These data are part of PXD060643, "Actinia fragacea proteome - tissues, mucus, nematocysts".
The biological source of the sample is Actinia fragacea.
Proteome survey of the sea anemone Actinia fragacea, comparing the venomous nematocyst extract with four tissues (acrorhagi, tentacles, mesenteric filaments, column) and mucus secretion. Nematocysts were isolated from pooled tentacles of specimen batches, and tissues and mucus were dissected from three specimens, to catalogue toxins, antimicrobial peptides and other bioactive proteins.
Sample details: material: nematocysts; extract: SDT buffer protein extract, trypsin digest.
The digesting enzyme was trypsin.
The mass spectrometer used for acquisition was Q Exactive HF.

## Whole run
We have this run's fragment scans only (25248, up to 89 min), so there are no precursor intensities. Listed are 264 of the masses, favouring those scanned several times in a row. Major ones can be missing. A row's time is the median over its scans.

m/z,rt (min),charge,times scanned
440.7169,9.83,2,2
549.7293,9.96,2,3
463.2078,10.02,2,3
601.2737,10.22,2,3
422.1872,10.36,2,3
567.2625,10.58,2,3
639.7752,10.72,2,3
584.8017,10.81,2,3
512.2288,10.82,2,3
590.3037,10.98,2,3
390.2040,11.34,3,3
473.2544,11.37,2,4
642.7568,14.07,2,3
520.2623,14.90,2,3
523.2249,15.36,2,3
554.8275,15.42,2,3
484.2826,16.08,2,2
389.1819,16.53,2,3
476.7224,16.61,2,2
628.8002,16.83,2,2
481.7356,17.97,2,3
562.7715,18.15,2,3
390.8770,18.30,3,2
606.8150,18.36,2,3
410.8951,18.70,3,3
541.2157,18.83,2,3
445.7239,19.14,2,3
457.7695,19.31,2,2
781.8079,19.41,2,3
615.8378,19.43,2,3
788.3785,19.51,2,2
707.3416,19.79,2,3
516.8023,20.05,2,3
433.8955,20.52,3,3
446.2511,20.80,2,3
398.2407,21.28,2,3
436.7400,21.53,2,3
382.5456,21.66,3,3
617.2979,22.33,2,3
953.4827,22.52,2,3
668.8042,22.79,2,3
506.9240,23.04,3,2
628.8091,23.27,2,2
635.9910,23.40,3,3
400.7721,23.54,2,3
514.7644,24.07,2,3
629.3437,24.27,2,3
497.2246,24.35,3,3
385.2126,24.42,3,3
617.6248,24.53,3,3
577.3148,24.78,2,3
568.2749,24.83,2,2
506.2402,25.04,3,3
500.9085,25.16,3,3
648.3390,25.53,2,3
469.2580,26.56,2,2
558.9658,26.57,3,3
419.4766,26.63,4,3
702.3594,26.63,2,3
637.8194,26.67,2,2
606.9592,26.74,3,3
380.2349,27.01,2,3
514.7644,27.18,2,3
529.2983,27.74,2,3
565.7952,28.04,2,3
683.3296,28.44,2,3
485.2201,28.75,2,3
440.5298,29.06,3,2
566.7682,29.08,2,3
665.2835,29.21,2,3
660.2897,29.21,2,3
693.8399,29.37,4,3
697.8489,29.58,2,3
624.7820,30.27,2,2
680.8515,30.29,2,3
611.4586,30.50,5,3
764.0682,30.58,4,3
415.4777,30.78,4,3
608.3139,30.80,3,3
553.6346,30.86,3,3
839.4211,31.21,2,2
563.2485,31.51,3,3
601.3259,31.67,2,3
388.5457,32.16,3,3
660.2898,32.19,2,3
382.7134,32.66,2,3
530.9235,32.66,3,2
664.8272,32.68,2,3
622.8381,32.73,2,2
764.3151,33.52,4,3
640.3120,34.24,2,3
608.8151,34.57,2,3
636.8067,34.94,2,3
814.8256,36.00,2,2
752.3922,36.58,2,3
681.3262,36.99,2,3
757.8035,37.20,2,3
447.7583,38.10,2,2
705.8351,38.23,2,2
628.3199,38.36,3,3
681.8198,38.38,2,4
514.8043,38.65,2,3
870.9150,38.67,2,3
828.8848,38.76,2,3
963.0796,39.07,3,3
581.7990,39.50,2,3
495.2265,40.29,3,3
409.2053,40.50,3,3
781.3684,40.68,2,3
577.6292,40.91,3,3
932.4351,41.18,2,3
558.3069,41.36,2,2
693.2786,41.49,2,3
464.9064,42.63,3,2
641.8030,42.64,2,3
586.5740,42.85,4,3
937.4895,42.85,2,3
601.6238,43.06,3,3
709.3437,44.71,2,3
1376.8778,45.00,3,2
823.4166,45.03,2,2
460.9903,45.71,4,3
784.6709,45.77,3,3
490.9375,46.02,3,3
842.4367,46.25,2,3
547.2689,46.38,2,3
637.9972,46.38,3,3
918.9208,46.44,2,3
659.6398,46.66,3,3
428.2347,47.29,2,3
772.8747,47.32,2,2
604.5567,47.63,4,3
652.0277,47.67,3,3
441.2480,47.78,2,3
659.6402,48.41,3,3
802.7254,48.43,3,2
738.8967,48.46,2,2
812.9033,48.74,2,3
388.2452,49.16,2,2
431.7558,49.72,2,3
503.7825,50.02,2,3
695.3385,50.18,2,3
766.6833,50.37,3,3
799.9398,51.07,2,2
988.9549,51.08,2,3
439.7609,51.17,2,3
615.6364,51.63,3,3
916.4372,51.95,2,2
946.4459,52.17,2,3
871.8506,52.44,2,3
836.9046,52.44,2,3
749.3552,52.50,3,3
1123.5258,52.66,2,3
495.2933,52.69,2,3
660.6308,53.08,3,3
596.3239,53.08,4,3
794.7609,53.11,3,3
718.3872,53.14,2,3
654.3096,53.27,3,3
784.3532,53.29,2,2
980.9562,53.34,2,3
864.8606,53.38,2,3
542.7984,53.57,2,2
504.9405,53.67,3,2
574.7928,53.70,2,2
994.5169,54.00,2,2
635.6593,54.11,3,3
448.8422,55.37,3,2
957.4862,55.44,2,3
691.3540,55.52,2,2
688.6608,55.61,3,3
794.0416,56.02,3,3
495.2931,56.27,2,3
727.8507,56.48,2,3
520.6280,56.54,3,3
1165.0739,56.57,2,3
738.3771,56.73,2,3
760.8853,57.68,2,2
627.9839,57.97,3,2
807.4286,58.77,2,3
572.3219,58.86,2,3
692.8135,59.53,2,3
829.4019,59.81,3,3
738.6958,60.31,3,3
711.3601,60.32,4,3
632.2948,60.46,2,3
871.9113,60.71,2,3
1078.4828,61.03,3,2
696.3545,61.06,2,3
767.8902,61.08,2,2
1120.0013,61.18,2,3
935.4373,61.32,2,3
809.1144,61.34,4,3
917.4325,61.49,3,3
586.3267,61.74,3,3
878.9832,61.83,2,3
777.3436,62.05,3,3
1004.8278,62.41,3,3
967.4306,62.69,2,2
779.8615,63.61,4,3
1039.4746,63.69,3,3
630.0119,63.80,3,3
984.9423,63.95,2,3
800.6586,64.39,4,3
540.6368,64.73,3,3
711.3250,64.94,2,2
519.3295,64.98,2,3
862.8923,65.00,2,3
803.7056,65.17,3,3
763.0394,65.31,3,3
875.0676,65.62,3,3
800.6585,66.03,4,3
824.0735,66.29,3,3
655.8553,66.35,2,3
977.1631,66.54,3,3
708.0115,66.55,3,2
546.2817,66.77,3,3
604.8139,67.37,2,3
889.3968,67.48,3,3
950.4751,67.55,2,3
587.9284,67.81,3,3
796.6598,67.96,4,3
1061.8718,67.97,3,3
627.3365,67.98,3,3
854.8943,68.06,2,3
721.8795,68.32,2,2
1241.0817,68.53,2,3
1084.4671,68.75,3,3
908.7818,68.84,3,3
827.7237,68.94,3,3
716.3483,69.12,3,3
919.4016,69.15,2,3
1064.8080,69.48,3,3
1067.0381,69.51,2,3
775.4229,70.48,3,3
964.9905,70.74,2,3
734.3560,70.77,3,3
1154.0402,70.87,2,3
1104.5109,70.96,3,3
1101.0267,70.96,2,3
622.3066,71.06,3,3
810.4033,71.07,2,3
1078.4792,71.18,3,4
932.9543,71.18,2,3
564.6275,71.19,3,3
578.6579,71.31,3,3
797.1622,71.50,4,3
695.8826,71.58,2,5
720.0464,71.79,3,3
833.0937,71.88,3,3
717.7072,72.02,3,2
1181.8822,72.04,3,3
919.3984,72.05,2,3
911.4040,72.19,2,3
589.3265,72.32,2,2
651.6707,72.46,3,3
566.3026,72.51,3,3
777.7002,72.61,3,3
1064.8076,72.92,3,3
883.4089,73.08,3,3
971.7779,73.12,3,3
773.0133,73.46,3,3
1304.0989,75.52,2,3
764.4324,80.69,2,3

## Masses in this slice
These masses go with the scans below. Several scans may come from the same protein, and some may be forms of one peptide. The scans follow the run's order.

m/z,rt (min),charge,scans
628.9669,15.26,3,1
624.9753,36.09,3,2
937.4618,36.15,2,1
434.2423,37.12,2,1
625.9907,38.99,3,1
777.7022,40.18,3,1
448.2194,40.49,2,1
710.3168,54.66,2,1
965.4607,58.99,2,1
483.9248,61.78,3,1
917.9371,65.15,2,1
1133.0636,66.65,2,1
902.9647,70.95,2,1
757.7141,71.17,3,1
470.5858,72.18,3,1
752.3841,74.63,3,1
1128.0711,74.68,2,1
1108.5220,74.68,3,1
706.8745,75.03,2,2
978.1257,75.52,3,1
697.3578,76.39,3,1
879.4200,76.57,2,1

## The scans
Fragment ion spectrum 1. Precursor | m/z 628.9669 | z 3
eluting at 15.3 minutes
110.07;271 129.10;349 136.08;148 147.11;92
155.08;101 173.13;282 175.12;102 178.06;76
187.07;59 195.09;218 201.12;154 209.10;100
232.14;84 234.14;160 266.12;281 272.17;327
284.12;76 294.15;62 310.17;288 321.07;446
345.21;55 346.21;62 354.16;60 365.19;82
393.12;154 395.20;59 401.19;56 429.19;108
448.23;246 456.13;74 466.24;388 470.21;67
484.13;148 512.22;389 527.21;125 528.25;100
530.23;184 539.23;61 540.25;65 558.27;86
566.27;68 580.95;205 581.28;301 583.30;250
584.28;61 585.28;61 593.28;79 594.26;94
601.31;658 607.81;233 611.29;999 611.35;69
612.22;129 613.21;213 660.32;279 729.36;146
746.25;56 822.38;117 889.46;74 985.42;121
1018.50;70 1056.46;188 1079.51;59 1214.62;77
Identified fragments:
- 147.11: y1
- 234.14: y2
- 660.32: y6
- 889.46: y8
- 1018.50: y9
- 1214.62: y11
- 607.81: y11^2
- 729.36: y14^2
- 822.38: y16^2
- 580.95: y17^3
- 129.10: y1-H2O
- 581.28: y17^3+i
Suggested sequence: SGPGEGGEPVETKPAEESK [90%]
From: Protein-UDP acetylgalactosaminyltransferase 7 (LOC116301000, A0A6P8IGI1, Actinia tenebrosa)

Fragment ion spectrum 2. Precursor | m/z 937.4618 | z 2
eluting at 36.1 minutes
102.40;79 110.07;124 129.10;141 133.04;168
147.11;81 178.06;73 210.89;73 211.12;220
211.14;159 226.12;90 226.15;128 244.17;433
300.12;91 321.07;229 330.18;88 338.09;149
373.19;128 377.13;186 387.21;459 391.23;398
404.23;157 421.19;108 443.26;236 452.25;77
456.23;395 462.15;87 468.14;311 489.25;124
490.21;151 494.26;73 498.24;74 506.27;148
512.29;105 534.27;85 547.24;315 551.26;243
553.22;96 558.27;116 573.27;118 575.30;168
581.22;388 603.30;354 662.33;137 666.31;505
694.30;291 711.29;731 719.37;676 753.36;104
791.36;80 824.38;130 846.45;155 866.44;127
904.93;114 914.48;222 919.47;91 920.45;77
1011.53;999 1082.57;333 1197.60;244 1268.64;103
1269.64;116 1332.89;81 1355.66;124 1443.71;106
Identified fragments:
- 914.48: y8
- 1011.53: y9
- 506.27: y9^2
- 1082.57: y10
- 1197.60: y11
- 1268.64: y12
- 1355.66: y13
- 110.07: immonium H
- 1269.64: y12+i
Suggested sequence: LSTESSADAPPGHIFSTR via the M+1 peak [85%]
From: Protein mono-ADP-ribosyltransferase PARP12-like (LOC116300153, A0A6P8I9U6, Actinia tenebrosa)

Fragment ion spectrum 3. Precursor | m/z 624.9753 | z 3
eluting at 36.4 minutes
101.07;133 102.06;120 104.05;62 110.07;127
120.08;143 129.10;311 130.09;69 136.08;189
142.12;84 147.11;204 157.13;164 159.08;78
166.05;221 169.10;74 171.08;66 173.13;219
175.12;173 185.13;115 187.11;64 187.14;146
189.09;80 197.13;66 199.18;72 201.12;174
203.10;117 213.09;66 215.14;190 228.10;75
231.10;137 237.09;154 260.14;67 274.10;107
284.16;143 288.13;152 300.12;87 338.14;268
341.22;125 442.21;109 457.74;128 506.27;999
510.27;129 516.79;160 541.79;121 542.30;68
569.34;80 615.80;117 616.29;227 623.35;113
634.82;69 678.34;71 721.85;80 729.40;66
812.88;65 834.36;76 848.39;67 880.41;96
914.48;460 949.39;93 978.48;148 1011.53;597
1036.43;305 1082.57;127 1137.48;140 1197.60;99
Identified fragments:
- 175.12: y1
- 510.27: y4
- 623.35: y5
- 914.48: y8
- 457.74: y8^2
- 1011.53: y9
- 506.27: y9^2
- 1082.57: y10
- 541.79: y10^2
- 1197.60: y11
- 634.82: y12^2
- 678.34: y13^2
- 721.85: y14^2
- 880.41: y17^2
- 201.12: b2
- 284.16: b3-H2O
- 173.13: a2
- 159.08: SA internal
- 169.10: AP internal
- 171.08: ST-H2O internal
- 189.09: ST internal
- 203.10: TE-CO internal
- 213.09: TE-H2O internal
- 231.10: TE internal
- 274.10: SAD internal
- 102.06: immonium E
- 110.07: immonium H
- 120.08: immonium F
Suggested sequence: LSTESSADAPPGHIFSTR [99%]
From: Protein mono-ADP-ribosyltransferase PARP12-like (LOC116300153, A0A6P8I9U6, Actinia tenebrosa)

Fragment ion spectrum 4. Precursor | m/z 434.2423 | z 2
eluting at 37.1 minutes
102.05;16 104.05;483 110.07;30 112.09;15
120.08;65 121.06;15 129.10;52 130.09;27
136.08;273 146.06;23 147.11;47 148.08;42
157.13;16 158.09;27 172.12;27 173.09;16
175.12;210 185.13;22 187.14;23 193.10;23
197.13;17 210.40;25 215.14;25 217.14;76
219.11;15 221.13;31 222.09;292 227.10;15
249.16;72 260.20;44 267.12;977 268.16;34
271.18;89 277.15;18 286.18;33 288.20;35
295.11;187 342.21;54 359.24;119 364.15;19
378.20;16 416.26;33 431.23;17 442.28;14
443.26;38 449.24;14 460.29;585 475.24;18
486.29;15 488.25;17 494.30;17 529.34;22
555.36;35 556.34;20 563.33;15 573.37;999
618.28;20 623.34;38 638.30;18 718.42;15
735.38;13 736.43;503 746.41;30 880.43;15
Identified fragments:
- 175.12: y1
- 288.20: y2
- 359.24: y3
- 460.29: y4
- 573.37: y5
- 736.43: y6
- 295.11: b2
- 158.09: y1-NH3
- 271.18: y2-NH3
- 342.21: y3-NH3
- 442.28: y4-H2O
- 443.26: y4-NH3
- 555.36: y5-H2O
- 556.34: y5-NH3
- 718.42: y6-H2O
- 267.12: a2
- 157.13: AI-CO internal
- 173.09: TA internal
- 185.13: AI internal
- 187.14: IT-CO internal
- 197.13: IT-H2O internal
- 215.14: IT internal
- 249.16: YI-CO internal
- 268.16: ITA-H2O internal
- 277.15: YI internal
- 286.18: ITA internal
- 378.20: YIT internal
- 449.24: YITA internal
- 104.05: immonium M
- 112.09: immonium R-NH3
- 136.08: immonium Y
Suggested sequence: MYITAIR [99%]
From: Uncharacterized protein LOC116296688 (LOC116296688, A0A6P8HZ90, Actinia tenebrosa)

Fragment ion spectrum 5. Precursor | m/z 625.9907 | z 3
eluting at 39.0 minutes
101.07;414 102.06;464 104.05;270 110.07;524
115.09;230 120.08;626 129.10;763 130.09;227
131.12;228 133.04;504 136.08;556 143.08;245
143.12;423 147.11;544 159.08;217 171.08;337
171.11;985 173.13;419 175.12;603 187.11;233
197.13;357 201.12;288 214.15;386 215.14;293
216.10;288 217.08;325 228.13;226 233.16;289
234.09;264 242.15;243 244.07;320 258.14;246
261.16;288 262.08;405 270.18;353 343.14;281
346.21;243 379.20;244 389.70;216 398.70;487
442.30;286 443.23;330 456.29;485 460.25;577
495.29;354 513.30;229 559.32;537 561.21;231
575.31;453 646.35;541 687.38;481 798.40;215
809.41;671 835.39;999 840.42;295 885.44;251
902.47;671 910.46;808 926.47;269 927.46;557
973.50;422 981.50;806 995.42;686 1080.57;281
Identified fragments:
- 147.11: y1
- 346.21: y3
- 460.25: y4
- 559.32: y5
- 687.38: y6
- 902.47: y8
- 973.50: y9
- 242.15: b2
- 513.30: b5
- 129.10: y1-H2O
- 130.09: y1-NH3
- 258.14: y2-NH3
- 443.23: y4-NH3
- 798.40: y7-NH3
- 495.29: b5-H2O
- 885.44: b9-H2O
- 101.07: a1
- 214.15: a2
- 104.05: immonium M
Suggested sequence: QIATVMTSAASQQVNAQK [99%]
From: Uncharacterized protein LOC116296688 (LOC116296688, A0A6P8HZ90, Actinia tenebrosa)

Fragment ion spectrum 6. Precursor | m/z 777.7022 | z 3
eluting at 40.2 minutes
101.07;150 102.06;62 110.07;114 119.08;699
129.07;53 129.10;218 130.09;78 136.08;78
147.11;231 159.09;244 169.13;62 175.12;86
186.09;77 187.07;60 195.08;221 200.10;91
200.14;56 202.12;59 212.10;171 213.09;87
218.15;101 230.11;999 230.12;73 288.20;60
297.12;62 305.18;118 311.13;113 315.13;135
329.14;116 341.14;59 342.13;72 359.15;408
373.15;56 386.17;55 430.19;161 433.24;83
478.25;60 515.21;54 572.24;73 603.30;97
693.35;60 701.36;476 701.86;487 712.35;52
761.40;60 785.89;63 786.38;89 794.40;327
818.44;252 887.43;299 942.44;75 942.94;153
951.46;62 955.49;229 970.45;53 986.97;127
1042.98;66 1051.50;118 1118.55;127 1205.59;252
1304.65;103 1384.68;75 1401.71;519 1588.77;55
Identified fragments:
- 147.11: y1
- 218.15: y2
- 305.18: y3
- 433.24: y4
- 818.44: y8
- 955.49: y9
- 478.25: y9^2
- 1118.55: y10
- 1205.59: y11
- 603.30: y11^2
- 1304.65: y12
- 1401.71: y13
- 701.36: y13^2
- 794.40: y14^2
- 887.43: y16^2
- 951.46: y17^2
- 986.97: y18^2
- 1051.50: y19^2
- 230.11: b2
- 359.15: b3
- 430.19: b4
- 129.10: y1-H2O
- 130.09: y1-NH3
- 200.14: y2-H2O
- 1384.68: y13-NH3
- 785.89: y14-NH3^2
- 942.44: y17-H2O^2
- 942.94: y17-NH3^2
- 1042.98: y19-NH3^2
- 212.10: b2-H2O
- 213.09: b2-NH3
- 341.14: b3-H2O
- 342.13: b3-NH3
- 202.12: a2
- 186.09: QG internal
- 187.07: GE internal
- 200.10: AQ internal
- 297.12: QGE-H2O internal
- 311.13: QEA-H2O internal
- 315.13: QGE internal
- 329.14: QEA internal
- 373.15: GEW internal
- 386.17: EAQG internal
- 101.07: immonium Q
- 102.06: immonium E
- 110.07: immonium H
- 136.08: immonium Y
- 159.09: immonium W
- 701.86: y13^2+i
- 786.38: y14-NH3^2+i
Suggested sequence: TQEAQGEWPVSYHGTNLQSAK [99%]
From: Uncharacterized protein LOC116298081 (LOC116298081, A0A6P8IAN1, Actinia tenebrosa)

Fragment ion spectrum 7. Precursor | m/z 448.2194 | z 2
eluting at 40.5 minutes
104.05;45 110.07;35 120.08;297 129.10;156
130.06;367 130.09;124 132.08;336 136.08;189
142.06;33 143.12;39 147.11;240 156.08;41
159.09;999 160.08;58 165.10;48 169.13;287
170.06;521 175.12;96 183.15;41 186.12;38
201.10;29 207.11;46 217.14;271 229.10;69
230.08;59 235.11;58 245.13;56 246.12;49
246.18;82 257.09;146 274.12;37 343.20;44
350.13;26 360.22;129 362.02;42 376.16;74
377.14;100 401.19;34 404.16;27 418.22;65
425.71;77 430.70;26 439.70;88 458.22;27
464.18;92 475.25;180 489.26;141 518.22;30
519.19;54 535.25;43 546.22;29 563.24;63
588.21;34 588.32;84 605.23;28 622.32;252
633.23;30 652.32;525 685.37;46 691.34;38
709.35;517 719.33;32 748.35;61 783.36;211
Identified fragments:
- 147.11: y1
- 246.18: y2
- 360.22: y3
- 475.25: y4
- 622.32: y5
- 709.35: y6
- 274.12: b2
- 129.10: y1-H2O
- 130.09: y1-NH3
- 343.20: y3-NH3
- 458.22: y4-NH3
- 691.34: y6-H2O
- 633.23: b5-NH3
- 246.12: a2
- 439.70: precursor-NH3^2
- 350.13: SFD internal
- 377.14: FDN internal
- 464.18: SFDN internal
- 120.08: immonium F
- 159.09: immonium W
Suggested sequence: WSFDNVK [99%]
From: Uncharacterized protein LOC116296688 (LOC116296688, A0A6P8HZ90, Actinia tenebrosa)

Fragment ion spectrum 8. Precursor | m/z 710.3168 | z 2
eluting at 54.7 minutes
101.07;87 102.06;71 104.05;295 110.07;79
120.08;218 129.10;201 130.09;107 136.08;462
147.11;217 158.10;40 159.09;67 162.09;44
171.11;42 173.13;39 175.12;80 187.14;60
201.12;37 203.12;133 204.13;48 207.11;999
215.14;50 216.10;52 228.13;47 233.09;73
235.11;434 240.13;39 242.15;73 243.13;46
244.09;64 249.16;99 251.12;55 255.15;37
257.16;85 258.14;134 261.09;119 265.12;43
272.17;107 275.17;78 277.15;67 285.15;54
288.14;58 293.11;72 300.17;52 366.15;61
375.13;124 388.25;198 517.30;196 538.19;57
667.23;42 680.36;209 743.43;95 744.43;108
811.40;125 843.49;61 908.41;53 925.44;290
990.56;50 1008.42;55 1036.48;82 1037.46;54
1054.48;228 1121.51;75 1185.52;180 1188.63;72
Identified fragments:
- 147.11: y1
- 275.17: y2
- 388.25: y3
- 517.30: y4
- 680.36: y5
- 811.40: y6
- 925.44: y7
- 1054.48: y8
- 1185.52: y9
- 235.11: b2
- 366.15: b3
- 129.10: y1-H2O
- 130.09: y1-NH3
- 257.16: y2-H2O
- 258.14: y2-NH3
- 908.41: y7-NH3
- 1036.48: y8-H2O
- 1037.46: y8-NH3
- 207.11: a2
- 215.14: EL-CO internal
- 216.10: EN-CO internal
- 233.09: ME-CO internal
- 242.15: LQ internal
- 243.13: EL internal
- 244.09: EN internal
- 261.09: ME internal
- 265.12: YE-CO internal
- 293.11: YE internal
- 375.13: MEN internal
- 538.19: ENMY internal
- 101.07: immonium Q
- 102.06: immonium E
- 104.05: immonium M
- 120.08: immonium F
- 136.08: immonium Y
Suggested sequence: SFMENMYELQK [99%]
From: Uncharacterized protein LOC116296688 (LOC116296688, A0A6P8HZ90, Actinia tenebrosa)

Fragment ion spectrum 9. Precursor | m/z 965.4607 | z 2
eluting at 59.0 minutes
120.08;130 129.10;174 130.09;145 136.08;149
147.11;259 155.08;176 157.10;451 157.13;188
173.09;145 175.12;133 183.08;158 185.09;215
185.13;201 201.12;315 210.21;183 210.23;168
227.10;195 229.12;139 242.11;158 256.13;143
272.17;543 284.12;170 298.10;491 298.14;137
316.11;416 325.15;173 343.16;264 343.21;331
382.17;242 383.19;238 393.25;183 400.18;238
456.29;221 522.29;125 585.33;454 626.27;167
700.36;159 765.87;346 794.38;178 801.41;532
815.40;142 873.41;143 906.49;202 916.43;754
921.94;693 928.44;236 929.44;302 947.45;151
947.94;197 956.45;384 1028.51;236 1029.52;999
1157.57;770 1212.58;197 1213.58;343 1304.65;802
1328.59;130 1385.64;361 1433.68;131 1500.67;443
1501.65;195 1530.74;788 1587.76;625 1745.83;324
Identified fragments:
- 175.12: y1
- 272.17: y2
- 343.21: y3
- 456.29: y4
- 585.33: y5
- 700.36: y6
- 801.41: y7
- 916.43: y8
- 1029.52: y9
- 1157.57: y10
- 1304.65: y11
- 1433.68: y12
- 1530.74: y13
- 765.87: y13^2
- 1587.76: y14
- 794.38: y14^2
- 1745.83: y16
- 873.41: y16^2
- 921.94: y17^2
- 185.09: b2
- 242.11: b3
- 343.16: b4
- 400.18: b5
- 626.27: b7
- 325.15: b4-H2O
- 382.17: b5-H2O
- 157.10: a2
- 956.45: precursor-H2O^2
- 155.08: PG internal
- 157.13: LA-CO internal
- 185.13: LA internal
- 201.12: LD-CO internal
- 227.10: PE internal
- 229.12: LD internal
- 256.13: PGT internal
- 284.12: GPE internal
- 120.08: immonium F
Suggested sequence: SPGTGPEFQLDTDELAPR [99%]
From: Uncharacterized protein LOC116298081 (LOC116298081, A0A6P8IAN1, Actinia tenebrosa)

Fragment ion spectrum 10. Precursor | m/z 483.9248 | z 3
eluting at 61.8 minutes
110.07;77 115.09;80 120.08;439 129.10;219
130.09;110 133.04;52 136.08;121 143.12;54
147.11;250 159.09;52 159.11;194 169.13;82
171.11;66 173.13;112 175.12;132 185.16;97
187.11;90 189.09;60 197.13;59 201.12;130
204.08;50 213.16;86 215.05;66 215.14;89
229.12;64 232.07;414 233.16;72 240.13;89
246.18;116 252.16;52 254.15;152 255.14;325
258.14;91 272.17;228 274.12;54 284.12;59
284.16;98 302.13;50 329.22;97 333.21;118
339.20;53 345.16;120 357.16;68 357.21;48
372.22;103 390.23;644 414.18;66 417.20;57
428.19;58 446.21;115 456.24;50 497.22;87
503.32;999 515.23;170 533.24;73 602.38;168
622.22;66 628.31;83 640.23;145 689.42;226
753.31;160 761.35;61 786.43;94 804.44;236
Identified fragments:
- 147.11: y1
- 246.18: y2
- 333.21: y3
- 390.23: y4
- 503.32: y5
- 252.16: y5^2
- 602.38: y6
- 689.42: y7
- 804.44: y8
- 232.07: b2
- 345.16: b3
- 446.21: b4
- 533.24: b5
- 761.35: b7
- 129.10: y1-H2O
- 130.09: y1-NH3
- 372.22: y4-H2O
- 187.11: y4-NH3^2
- 786.43: y8-H2O
- 428.19: b4-H2O
- 515.23: b5-H2O
- 628.31: b6-H2O
- 204.08: a2
- 143.12: IG-CO internal
- 171.11: IG internal
- 173.13: SL-CO internal
- 185.16: VI-CO internal
- 189.09: TS internal
- 197.13: LT-H2O internal
- 201.12: SL internal
- 213.16: VI internal
- 215.14: LT internal
- 229.12: LD internal
- 240.13: IGS-H2O internal
- 258.14: IGS internal
- 274.12: C(cam)L internal
- 284.12: DSV-H2O internal
- 302.13: DSV internal
- 357.21: SVIG internal
- 417.20: TSLD internal
- 133.04: immonium C(cam)
Suggested sequence: AC(cam)LTSLDSVIGSVK [99%]
From: Uncharacterized protein LOC116296688 (LOC116296688, A0A6P8HZ90, Actinia tenebrosa)

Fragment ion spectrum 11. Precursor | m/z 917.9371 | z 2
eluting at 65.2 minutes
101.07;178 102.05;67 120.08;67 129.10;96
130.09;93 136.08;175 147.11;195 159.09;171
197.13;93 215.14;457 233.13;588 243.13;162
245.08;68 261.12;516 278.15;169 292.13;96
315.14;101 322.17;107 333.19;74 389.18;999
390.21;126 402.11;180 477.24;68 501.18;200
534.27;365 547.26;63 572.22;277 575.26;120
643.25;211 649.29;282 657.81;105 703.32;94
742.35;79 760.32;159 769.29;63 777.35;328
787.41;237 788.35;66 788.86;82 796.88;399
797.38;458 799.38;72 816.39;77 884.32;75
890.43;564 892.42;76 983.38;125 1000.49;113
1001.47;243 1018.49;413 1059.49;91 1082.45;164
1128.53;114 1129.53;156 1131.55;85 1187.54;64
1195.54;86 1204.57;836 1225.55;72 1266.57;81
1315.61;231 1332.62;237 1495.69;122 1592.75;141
Identified fragments: no ion series assigned
Suggested sequence: none found

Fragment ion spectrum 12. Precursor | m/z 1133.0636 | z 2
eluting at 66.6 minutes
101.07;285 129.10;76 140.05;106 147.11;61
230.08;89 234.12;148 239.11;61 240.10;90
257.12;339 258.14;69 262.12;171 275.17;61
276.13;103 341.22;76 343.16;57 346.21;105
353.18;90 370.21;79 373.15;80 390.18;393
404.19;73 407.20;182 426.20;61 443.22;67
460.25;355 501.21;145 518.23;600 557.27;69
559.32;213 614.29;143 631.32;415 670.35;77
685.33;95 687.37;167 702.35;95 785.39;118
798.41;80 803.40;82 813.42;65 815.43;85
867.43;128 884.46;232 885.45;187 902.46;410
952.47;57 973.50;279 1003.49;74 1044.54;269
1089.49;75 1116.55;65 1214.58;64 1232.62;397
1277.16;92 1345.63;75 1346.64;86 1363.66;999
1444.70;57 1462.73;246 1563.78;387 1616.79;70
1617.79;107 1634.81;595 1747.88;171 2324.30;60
Compared with scan 5, this peptide measures about 389.16 Da heavier. Recurring here: that scan's y1, y3, y4, y5, y6 and y9. Shifted by that mass: that scan's b2 to 631.32 (b5 here), b5 to 902.46 (b8 here).
Identified fragments:
- 147.11: y1
- 275.17: y2
- 346.21: y3
- 460.25: y4
- 559.32: y5
- 687.37: y6
- 973.50: y9
- 1044.54: y10
- 1232.62: y12
- 1462.73: y14
- 1563.78: y15
- 1634.81: y16
- 1747.88: y17
- 262.12: b2
- 390.18: b3
- 518.23: b4
- 631.32: b5
- 702.35: b6
- 803.40: b7
- 902.46: b8
- 1363.66: b13
- 129.10: y1-H2O
- 258.14: y2-NH3
- 443.22: y4-NH3
- 670.35: y6-NH3
- 798.41: y7-NH3
- 1616.79: y16-H2O
- 1617.79: y16-NH3
- 373.15: b3-NH3
- 501.21: b4-NH3
- 614.29: b5-NH3
- 685.33: b6-NH3
- 785.39: b7-H2O
- 884.46: b8-H2O
- 885.45: b8-NH3
- 1116.55: b10-H2O
- 1346.64: b13-NH3
- 234.12: a2
- 257.12: QQ internal
- 276.13: FQ internal
- 370.21: QQI internal
- 404.19: FQQ internal
- 101.07: immonium Q
Suggested sequence: NFQQIATVMTSAASQQVNAQK [99%]
From: Uncharacterized protein LOC116296688 (LOC116296688, A0A6P8HZ90, Actinia tenebrosa)

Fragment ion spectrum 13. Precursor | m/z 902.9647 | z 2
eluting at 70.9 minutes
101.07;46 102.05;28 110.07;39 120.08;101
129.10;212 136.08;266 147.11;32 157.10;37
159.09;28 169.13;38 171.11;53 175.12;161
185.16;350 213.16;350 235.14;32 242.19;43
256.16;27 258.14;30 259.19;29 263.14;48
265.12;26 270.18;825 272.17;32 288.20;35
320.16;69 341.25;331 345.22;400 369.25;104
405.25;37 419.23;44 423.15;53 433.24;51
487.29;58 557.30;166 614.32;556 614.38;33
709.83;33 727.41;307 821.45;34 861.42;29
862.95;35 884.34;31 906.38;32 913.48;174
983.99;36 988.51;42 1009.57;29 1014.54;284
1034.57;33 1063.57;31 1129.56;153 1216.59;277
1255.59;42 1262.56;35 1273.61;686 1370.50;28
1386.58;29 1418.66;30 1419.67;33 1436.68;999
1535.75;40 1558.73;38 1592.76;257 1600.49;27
Identified fragments:
- 175.12: y1
- 288.20: y2
- 345.22: y3
- 557.30: y5
- 614.32: y6
- 727.41: y7
- 913.48: y8
- 1014.54: y9
- 1129.56: y10
- 1216.59: y11
- 1273.61: y12
- 1436.68: y13
- 1535.75: y14
- 1592.76: y15
- 213.16: b2
- 270.18: b3
- 369.25: b4
- 1255.59: y12-H2O
- 1418.66: y13-H2O
- 709.83: y13-H2O^2
- 185.16: a2
- 242.19: a3
- 341.25: a4
- 129.10: GV-CO internal
- 157.10: GV internal
- 171.11: LG internal
- 235.14: VY-CO internal
- 263.14: VY internal
- 320.16: GVY internal
- 423.15: YGSD internal
- 433.24: LGVY internal
- 136.08: immonium Y
- 159.09: immonium W
- 1419.67: y13-H2O+i
Suggested sequence: VLGVYGSDTWLGPDGIR [99%]
From: Uncharacterized protein LOC116298081 (LOC116298081, A0A6P8IAN1, Actinia tenebrosa)

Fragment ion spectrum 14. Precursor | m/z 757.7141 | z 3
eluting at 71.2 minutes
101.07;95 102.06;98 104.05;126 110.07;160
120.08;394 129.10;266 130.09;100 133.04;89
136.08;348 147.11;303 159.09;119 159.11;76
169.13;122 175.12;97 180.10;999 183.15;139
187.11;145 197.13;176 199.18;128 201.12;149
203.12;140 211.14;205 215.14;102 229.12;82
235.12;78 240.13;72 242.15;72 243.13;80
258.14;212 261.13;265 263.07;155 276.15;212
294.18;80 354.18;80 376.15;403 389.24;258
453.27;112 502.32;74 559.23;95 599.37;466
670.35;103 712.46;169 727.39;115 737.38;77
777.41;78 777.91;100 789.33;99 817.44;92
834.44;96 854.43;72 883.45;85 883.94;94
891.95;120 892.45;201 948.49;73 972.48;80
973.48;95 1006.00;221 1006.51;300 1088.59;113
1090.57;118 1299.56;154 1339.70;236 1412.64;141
Identified fragments:
- 147.11: y1
- 276.15: y2
- 389.24: y3
- 502.32: y4
- 599.37: y5
- 712.46: y6
- 1088.59: y9
- 1339.70: y12
- 670.35: y12^2
- 777.41: y14^2
- 834.44: y15^2
- 891.95: y16^2
- 948.49: y17^2
- 1006.00: y18^2
- 261.13: b2
- 376.15: b3
- 129.10: y1-H2O
- 130.09: y1-NH3
- 258.14: y2-H2O
- 197.13: b2-CH4SO
- 183.15: IP-CO internal
- 201.12: DL-CO internal
- 211.14: IP internal
- 215.14: TI internal
- 229.12: DL internal
- 243.13: LE internal
- 263.07: M(ox)D internal
- 453.27: PLLE internal
- 102.06: immonium E
- 104.05: immonium M
- 110.07: immonium H
- 120.08: immonium F
- 777.91: y14^2+i
- 892.45: y16^2+i
- 1006.51: y18^2+i
Suggested sequence: IM(ox)DLDNTIGGHNFDIPLLEK [99%]
From: Uncharacterized protein LOC116296688 (LOC116296688, A0A6P8HZ90, Actinia tenebrosa)

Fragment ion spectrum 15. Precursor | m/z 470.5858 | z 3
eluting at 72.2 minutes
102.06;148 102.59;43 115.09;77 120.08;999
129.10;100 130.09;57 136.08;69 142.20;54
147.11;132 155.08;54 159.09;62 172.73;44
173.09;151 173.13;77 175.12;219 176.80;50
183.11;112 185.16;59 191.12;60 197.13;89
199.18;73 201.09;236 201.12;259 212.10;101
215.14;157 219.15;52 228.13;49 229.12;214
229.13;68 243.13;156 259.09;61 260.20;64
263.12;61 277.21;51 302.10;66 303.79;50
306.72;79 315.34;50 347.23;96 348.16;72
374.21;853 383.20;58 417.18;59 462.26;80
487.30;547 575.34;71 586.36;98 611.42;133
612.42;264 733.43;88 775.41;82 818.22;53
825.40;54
Identified fragments:
- 175.12: y1
- 374.21: y4
- 487.30: y5
- 586.36: y6
- 733.43: y7
- 201.09: b2
- 229.13: y2-NH3
- 173.09: a2
- 215.14: EI-CO internal
- 243.13: EI internal
- 102.06: immonium E
- 120.08: immonium F
Suggested sequence: AEIESFFVLGAAR [99%]
From: Uncharacterized protein LOC116296688 (LOC116296688, A0A6P8HZ90, Actinia tenebrosa)

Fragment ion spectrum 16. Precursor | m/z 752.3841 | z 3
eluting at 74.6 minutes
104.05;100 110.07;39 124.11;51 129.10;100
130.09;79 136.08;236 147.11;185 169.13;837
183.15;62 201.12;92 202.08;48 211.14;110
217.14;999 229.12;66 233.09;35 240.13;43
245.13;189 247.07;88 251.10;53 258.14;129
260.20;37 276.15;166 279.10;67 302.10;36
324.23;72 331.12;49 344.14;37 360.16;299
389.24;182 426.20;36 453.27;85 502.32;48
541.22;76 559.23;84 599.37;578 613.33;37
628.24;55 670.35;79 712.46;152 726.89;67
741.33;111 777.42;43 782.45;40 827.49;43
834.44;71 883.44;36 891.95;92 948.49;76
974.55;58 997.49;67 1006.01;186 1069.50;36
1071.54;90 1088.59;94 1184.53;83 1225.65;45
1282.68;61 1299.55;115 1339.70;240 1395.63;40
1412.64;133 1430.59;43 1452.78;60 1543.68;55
Compared with scan 14, the neutral mass is about 15.99 Da lighter. The peaks in common include scan 14's y9, y12, y12^2, y14^2, y15^2, y16^2, y17^2 and y18^2. Moved by the same mass: scan 14's b2 to 245.13, b3 to 360.16.
Identified fragments:
- 147.11: y1
- 276.15: y2
- 389.24: y3
- 502.32: y4
- 599.37: y5
- 712.46: y6
- 827.49: y7
- 974.55: y8
- 1088.59: y9
- 1225.65: y10
- 613.33: y10^2
- 1282.68: y11
- 1339.70: y12
- 670.35: y12^2
- 1452.78: y13
- 726.89: y13^2
- 777.42: y14^2
- 834.44: y15^2
- 891.95: y16^2
- 948.49: y17^2
- 1006.01: y18^2
- 245.13: b2
- 360.16: b3
- 1543.68: b14
- 129.10: y1-H2O
- 130.09: y1-NH3
- 258.14: y2-H2O
- 883.44: y16-NH3^2
- 997.49: y18-NH3^2
- 217.14: a2
- 183.15: IP-CO internal
- 201.12: DL-CO internal
- 211.14: IP internal
- 229.12: DL internal
- 247.07: MD internal
- 324.23: IPL internal
- 331.12: DNT internal
- 344.14: DLD internal
- 453.27: PLLE internal
- 104.05: immonium M
- 110.07: immonium H
Suggested sequence: IMDLDNTIGGHNFDIPLLEK [99%]
From: Uncharacterized protein LOC116296688 (LOC116296688, A0A6P8HZ90, Actinia tenebrosa)

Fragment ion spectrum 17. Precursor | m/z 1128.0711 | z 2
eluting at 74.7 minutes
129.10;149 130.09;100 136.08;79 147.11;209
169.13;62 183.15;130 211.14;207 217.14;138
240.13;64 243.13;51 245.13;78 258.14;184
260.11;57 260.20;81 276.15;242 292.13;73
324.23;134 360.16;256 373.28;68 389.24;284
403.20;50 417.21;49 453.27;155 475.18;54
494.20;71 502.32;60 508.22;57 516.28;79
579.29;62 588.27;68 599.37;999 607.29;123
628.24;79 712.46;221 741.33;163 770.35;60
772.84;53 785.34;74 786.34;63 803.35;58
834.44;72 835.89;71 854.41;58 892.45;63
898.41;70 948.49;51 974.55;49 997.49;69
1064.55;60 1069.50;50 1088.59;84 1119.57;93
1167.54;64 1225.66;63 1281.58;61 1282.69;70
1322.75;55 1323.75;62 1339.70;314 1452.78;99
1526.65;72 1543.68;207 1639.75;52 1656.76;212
The same neutral mass as scan 16, in a different charge state and at about the same time. Recurring here: scan 16's y6, y8, y9, y10, y12, y13, y15^2 and y17^2.
Identified fragments:
- 147.11: y1
- 276.15: y2
- 389.24: y3
- 502.32: y4
- 599.37: y5
- 712.46: y6
- 974.55: y8
- 1088.59: y9
- 1225.66: y10
- 1339.70: y12
- 1452.78: y13
- 834.44: y15^2
- 948.49: y17^2
- 245.13: b2
- 360.16: b3
- 588.27: b5
- 803.35: b7
- 1167.54: b11
- 1281.58: b12
- 1543.68: b14
- 1656.76: b15
- 129.10: y1-H2O
- 130.09: y1-NH3
- 258.14: y2-H2O
- 997.49: y18-NH3^2
- 785.34: b7-H2O
- 786.34: b7-NH3
- 1526.65: b14-NH3
- 1639.75: b15-NH3
- 217.14: a2
- 183.15: IP-CO internal
- 211.14: IP internal
- 243.13: LE internal
- 324.23: IPL internal
- 453.27: PLLE internal
- 475.18: MDLD internal
Suggested sequence: IMDLDNTIGGHNFDIPLLEK [99%]
From: Uncharacterized protein LOC116296688 (LOC116296688, A0A6P8HZ90, Actinia tenebrosa)

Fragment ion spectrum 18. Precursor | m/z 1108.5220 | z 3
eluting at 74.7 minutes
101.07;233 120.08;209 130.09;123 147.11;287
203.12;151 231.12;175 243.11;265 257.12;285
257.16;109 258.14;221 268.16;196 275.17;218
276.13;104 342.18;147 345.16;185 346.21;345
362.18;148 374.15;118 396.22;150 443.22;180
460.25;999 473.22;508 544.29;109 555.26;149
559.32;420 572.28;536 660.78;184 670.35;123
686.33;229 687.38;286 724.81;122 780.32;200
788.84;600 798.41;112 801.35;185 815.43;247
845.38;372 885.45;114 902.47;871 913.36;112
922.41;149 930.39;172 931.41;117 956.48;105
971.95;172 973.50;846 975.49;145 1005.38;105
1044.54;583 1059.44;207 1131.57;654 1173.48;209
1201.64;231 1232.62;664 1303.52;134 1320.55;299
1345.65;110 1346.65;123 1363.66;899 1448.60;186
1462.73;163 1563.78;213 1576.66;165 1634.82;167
Against scan 12, this peptide measures about 1058.43 Da heavier. The peaks in common include that scan's y5, y6, y9, y10, y12, y14, y15 and y16. Moved by the same mass: that scan's b2 to 1320.55 (b11 here), b3 to 1448.60 (b12 here), b4 to 1576.66 (b13 here).
Identified fragments:
- 147.11: y1
- 275.17: y2
- 346.21: y3
- 460.25: y4
- 559.32: y5
- 687.38: y6
- 815.43: y7
- 902.47: y8
- 973.50: y9
- 1044.54: y10
- 1131.57: y11
- 1232.62: y12
- 1363.66: y13
- 1462.73: y14
- 1563.78: y15
- 1634.82: y16
- 231.12: b2
- 345.16: b3
- 473.22: b4
- 572.28: b5
- 686.33: b6
- 801.35: b7
- 930.39: b8
- 1059.44: b9
- 1173.48: b10
- 1320.55: b11
- 1448.60: b12
- 1576.66: b13
- 130.09: y1-NH3
- 257.16: y2-H2O
- 258.14: y2-NH3
- 443.22: y4-NH3
- 670.35: y6-NH3
- 798.41: y7-NH3
- 885.45: y8-NH3
- 956.48: y9-NH3
- 1345.65: y13-H2O
- 555.26: b5-NH3
- 913.36: b8-NH3
- 1303.52: b11-NH3
- 203.12: a2
- 544.29: a5
- 243.11: NQ internal
- 257.12: QQ internal
- 276.13: FQ internal
- 342.18: NQV internal
- 374.15: MNQ internal
- 101.07: immonium Q
- 120.08: immonium F
- 1346.65: y13-H2O+i
Suggested sequence: VMNQVNDEENFQQIATVMTSAASQQVNAQK [99%]
From: Uncharacterized protein LOC116296688 (LOC116296688, A0A6P8HZ90, Actinia tenebrosa)

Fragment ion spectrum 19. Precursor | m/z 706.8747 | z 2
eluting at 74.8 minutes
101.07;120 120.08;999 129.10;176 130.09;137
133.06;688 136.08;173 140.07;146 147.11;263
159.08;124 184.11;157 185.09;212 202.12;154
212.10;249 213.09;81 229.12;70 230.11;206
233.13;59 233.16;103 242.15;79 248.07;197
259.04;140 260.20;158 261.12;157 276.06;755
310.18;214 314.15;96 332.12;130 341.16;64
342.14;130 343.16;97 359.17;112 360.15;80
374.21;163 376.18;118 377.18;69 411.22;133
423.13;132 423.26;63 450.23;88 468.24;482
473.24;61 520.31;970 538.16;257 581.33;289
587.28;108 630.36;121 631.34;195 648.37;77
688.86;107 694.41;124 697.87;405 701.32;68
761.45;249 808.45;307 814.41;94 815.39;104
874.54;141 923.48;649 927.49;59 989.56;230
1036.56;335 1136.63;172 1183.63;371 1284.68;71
Identified fragments:
- 147.11: y1
- 310.18: y2
- 411.22: y3
- 468.24: y4
- 581.33: y5
- 694.41: y6
- 808.45: y7
- 923.48: y8
- 1036.56: y9
- 1183.63: y10
- 1284.68: y11
- 230.11: b2
- 377.18: b3
- 129.10: y1-H2O
- 130.09: y1-NH3
- 450.23: y4-H2O
- 212.10: b2-H2O
- 213.09: b2-NH3
- 359.17: b3-H2O
- 360.15: b3-NH3
- 473.24: b4-NH3
- 587.28: b5-H2O
- 701.32: b6-H2O
- 814.41: b7-H2O
- 815.39: b7-NH3
- 927.49: b8-H2O
- 101.07: a1
- 202.12: a2
- 697.87: precursor-H2O^2
- 159.08: GT internal
- 229.12: LD internal
- 343.16: LDN internal
- 376.18: FLD internal
- 120.08: immonium F
- 136.08: immonium Y
Suggested sequence: QTFLDNLLGTYK [99%]
From: Uncharacterized protein LOC116296688 (LOC116296688, A0A6P8HZ90, Actinia tenebrosa)

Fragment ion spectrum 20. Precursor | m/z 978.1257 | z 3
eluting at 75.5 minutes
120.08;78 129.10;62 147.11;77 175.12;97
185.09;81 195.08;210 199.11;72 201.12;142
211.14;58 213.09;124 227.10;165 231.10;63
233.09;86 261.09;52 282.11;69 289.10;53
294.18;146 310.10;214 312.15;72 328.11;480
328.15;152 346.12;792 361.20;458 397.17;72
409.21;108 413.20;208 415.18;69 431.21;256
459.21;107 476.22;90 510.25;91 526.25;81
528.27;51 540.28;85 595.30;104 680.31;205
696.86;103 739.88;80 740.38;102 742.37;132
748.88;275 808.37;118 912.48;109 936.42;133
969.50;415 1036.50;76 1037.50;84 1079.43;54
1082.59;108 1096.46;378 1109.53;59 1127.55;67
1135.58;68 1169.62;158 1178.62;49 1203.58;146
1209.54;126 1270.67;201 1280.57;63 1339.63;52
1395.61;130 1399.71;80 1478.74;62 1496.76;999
Identified fragments:
- 175.12: y1
- 361.20: y2
- 476.22: y3
- 680.31: y5
- 808.37: y6
- 936.42: y7
- 1096.46: y8
- 1209.54: y9
- 1280.57: y10
- 1395.61: y11
- 261.09: b2
- 1127.55: b10
- 1339.63: b12
- 1079.43: y8-NH3
- 1109.53: b10-H2O
- 233.09: a2
- 312.15: PDV internal
- 413.20: TPDV internal
- 415.18: TTPD internal
- 526.25: PDVVD internal
- 120.08: immonium F
Suggested sequence: EMPLLFHGTTPDVVDAIC(cam)QQGFDWR [99%]
From: Protein mono-ADP-ribosyltransferase PARP12-like (LOC116300153, A0A6P8I9U6, Actinia tenebrosa)

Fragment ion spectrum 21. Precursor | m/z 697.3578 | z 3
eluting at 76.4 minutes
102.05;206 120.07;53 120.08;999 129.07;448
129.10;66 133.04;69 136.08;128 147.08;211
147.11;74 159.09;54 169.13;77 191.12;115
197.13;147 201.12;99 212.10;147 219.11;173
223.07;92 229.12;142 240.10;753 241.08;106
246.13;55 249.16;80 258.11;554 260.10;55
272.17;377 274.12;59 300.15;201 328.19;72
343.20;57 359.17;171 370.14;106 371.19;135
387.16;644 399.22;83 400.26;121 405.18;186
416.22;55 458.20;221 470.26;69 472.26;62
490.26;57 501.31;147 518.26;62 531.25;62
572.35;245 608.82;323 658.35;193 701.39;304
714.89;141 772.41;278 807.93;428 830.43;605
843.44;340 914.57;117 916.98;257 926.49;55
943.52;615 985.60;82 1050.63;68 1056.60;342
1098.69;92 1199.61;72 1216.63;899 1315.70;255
Identified fragments:
- 272.17: y2
- 400.26: y3
- 501.31: y4
- 572.35: y5
- 701.39: y6
- 830.43: y7
- 943.52: y8
- 472.26: y8^2
- 1056.60: y9
- 1216.63: y10
- 608.82: y10^2
- 1315.70: y11
- 658.35: y11^2
- 714.89: y12^2
- 772.41: y13^2
- 807.93: y14^2
- 843.44: y15^2
- 916.98: y16^2
- 258.11: b2
- 405.18: b3
- 926.49: y8-NH3
- 1199.61: y10-NH3
- 240.10: b2-H2O
- 241.08: b2-NH3
- 387.16: b3-H2O
- 458.20: b4-H2O
- 102.05: a1
- 191.12: FA-CO internal
- 201.12: DL-CO internal
- 219.11: FA internal
- 229.12: DL internal
- 246.13: C(cam)L-CO internal
- 260.10: VC(cam) internal
- 274.12: C(cam)L internal
- 300.15: ADL internal
- 328.19: DLV internal
- 371.19: AADL internal
- 399.22: ADLV internal
- 120.08: immonium F
- 133.04: immonium C(cam)
Suggested sequence: EQFAADLVC(cam)LLEEATKPR [99%]
From: Uncharacterized protein LOC116296688 (LOC116296688, A0A6P8HZ90, Actinia tenebrosa)

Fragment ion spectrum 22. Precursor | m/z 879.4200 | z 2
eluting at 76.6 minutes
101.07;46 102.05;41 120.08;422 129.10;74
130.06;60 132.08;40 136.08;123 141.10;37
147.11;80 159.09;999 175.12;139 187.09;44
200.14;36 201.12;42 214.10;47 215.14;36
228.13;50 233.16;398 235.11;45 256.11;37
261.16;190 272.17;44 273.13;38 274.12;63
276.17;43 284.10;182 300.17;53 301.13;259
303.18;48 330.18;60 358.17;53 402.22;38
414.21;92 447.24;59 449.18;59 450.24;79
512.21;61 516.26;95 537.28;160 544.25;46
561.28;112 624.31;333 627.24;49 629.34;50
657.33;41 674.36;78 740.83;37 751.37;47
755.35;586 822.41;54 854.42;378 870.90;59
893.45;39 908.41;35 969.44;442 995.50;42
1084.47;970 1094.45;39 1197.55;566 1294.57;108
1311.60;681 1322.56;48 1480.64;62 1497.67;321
Identified fragments:
- 175.12: y1
- 303.18: y2
- 450.24: y3
- 537.28: y4
- 624.31: y5
- 755.35: y6
- 854.42: y7
- 969.44: y8
- 1084.47: y9
- 1197.55: y10
- 1311.60: y11
- 1497.67: y12
- 261.16: b2
- 447.24: b3
- 561.28: b4
- 674.36: b5
- 1294.57: y11-NH3
- 1480.64: y12-NH3
- 740.83: y12-NH3^2
- 544.25: b4-NH3
- 657.33: b5-NH3
- 233.16: a2
- 870.90: precursor-NH3^2
- 200.14: NL-CO internal
- 228.13: NL internal
- 235.11: SF internal
- 272.17: LW-CO internal
- 273.13: WN-CO internal
- 300.17: LW internal
- 301.13: WN internal
- 414.21: LWN internal
- 101.07: immonium Q
- 120.08: immonium F
- 159.09: immonium W
Suggested sequence: FLWNLDDVMSSFQR [99%]
From: Uncharacterized protein LOC116296688 (LOC116296688, A0A6P8HZ90, Actinia tenebrosa)

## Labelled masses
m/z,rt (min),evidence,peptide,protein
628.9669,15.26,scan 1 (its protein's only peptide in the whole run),SGPGEGGEPVETKPAEESK,Protein-UDP acetylgalactosaminyltransferase 7 (A0A6P8IGI1) (rests on one peptide)
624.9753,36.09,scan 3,LSTESSADAPPGHIFSTR,Protein mono-ADP-ribosyltransferase PARP12-like (A0A6P8I9U6)
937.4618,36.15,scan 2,LSTESSADAPPGHIFSTR via the M+1 peak,Protein mono-ADP-ribosyltransferase PARP12-like (A0A6P8I9U6)
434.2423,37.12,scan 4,MYITAIR,Uncharacterized protein LOC116296688 (A0A6P8HZ90)
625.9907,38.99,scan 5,QIATVMTSAASQQVNAQK,Uncharacterized protein LOC116296688 (A0A6P8HZ90)
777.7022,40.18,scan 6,TQEAQGEWPVSYHGTNLQSAK,Uncharacterized protein LOC116298081 (A0A6P8IAN1)
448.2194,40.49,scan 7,WSFDNVK,Uncharacterized protein LOC116296688 (A0A6P8HZ90)
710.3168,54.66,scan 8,SFMENMYELQK,Uncharacterized protein LOC116296688 (A0A6P8HZ90)
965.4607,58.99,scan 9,SPGTGPEFQLDTDELAPR,Uncharacterized protein LOC116298081 (A0A6P8IAN1)
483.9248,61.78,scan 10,AC(cam)LTSLDSVIGSVK,Uncharacterized protein LOC116296688 (A0A6P8HZ90)
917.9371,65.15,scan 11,unknown,-
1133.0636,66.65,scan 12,NFQQIATVMTSAASQQVNAQK,Uncharacterized protein LOC116296688 (A0A6P8HZ90)
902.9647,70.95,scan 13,VLGVYGSDTWLGPDGIR,Uncharacterized protein LOC116298081 (A0A6P8IAN1)
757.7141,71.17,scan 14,IM(ox)DLDNTIGGHNFDIPLLEK,Uncharacterized protein LOC116296688 (A0A6P8HZ90)
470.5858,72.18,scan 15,AEIESFFVLGAAR,Uncharacterized protein LOC116296688 (A0A6P8HZ90)
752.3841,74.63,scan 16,IMDLDNTIGGHNFDIPLLEK,Uncharacterized protein LOC116296688 (A0A6P8HZ90)
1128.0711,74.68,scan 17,IMDLDNTIGGHNFDIPLLEK,Uncharacterized protein LOC116296688 (A0A6P8HZ90)
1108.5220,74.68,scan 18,VMNQVNDEENFQQIATVMTSAASQQVNAQK,Uncharacterized protein LOC116296688 (A0A6P8HZ90)
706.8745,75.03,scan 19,QTFLDNLLGTYK,Uncharacterized protein LOC116296688 (A0A6P8HZ90)
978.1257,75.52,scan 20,EMPLLFHGTTPDVVDAIC(cam)QQGFDWR,Protein mono-ADP-ribosyltransferase PARP12-like (A0A6P8I9U6)
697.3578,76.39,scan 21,EQFAADLVC(cam)LLEEATKPR,Uncharacterized protein LOC116296688 (A0A6P8HZ90)
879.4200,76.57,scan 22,FLWNLDDVMSSFQR,Uncharacterized protein LOC116296688 (A0A6P8HZ90)

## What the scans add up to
- Scans 2, 3 and 20: 2 peptides of Protein mono-ADP-ribosyltransferase PARP12-like (LOC116300153, A0A6P8I9U6, Actinia tenebrosa). These scans cover residues 376-393 and 580-604 of its 703 residues.
- Scans 4, 5, 7, 8, 10, 12, 14, 15, 16, 17, 18, 19, 21 and 22: 12 peptides of Uncharacterized protein LOC116296688 (LOC116296688, A0A6P8HZ90, Actinia tenebrosa). These scans cover residues 506-535, 551-557, 624-637, 677-694, 701-713, 720-739, 761-772, 777-787, 793-806 and 854-860 of its 1075 residues.
- Scans 6, 9 and 13: 3 peptides of Uncharacterized protein LOC116298081 (LOC116298081, A0A6P8IAN1, Actinia tenebrosa). These scans cover residues 133-150 and 185-222 of its 320 residues.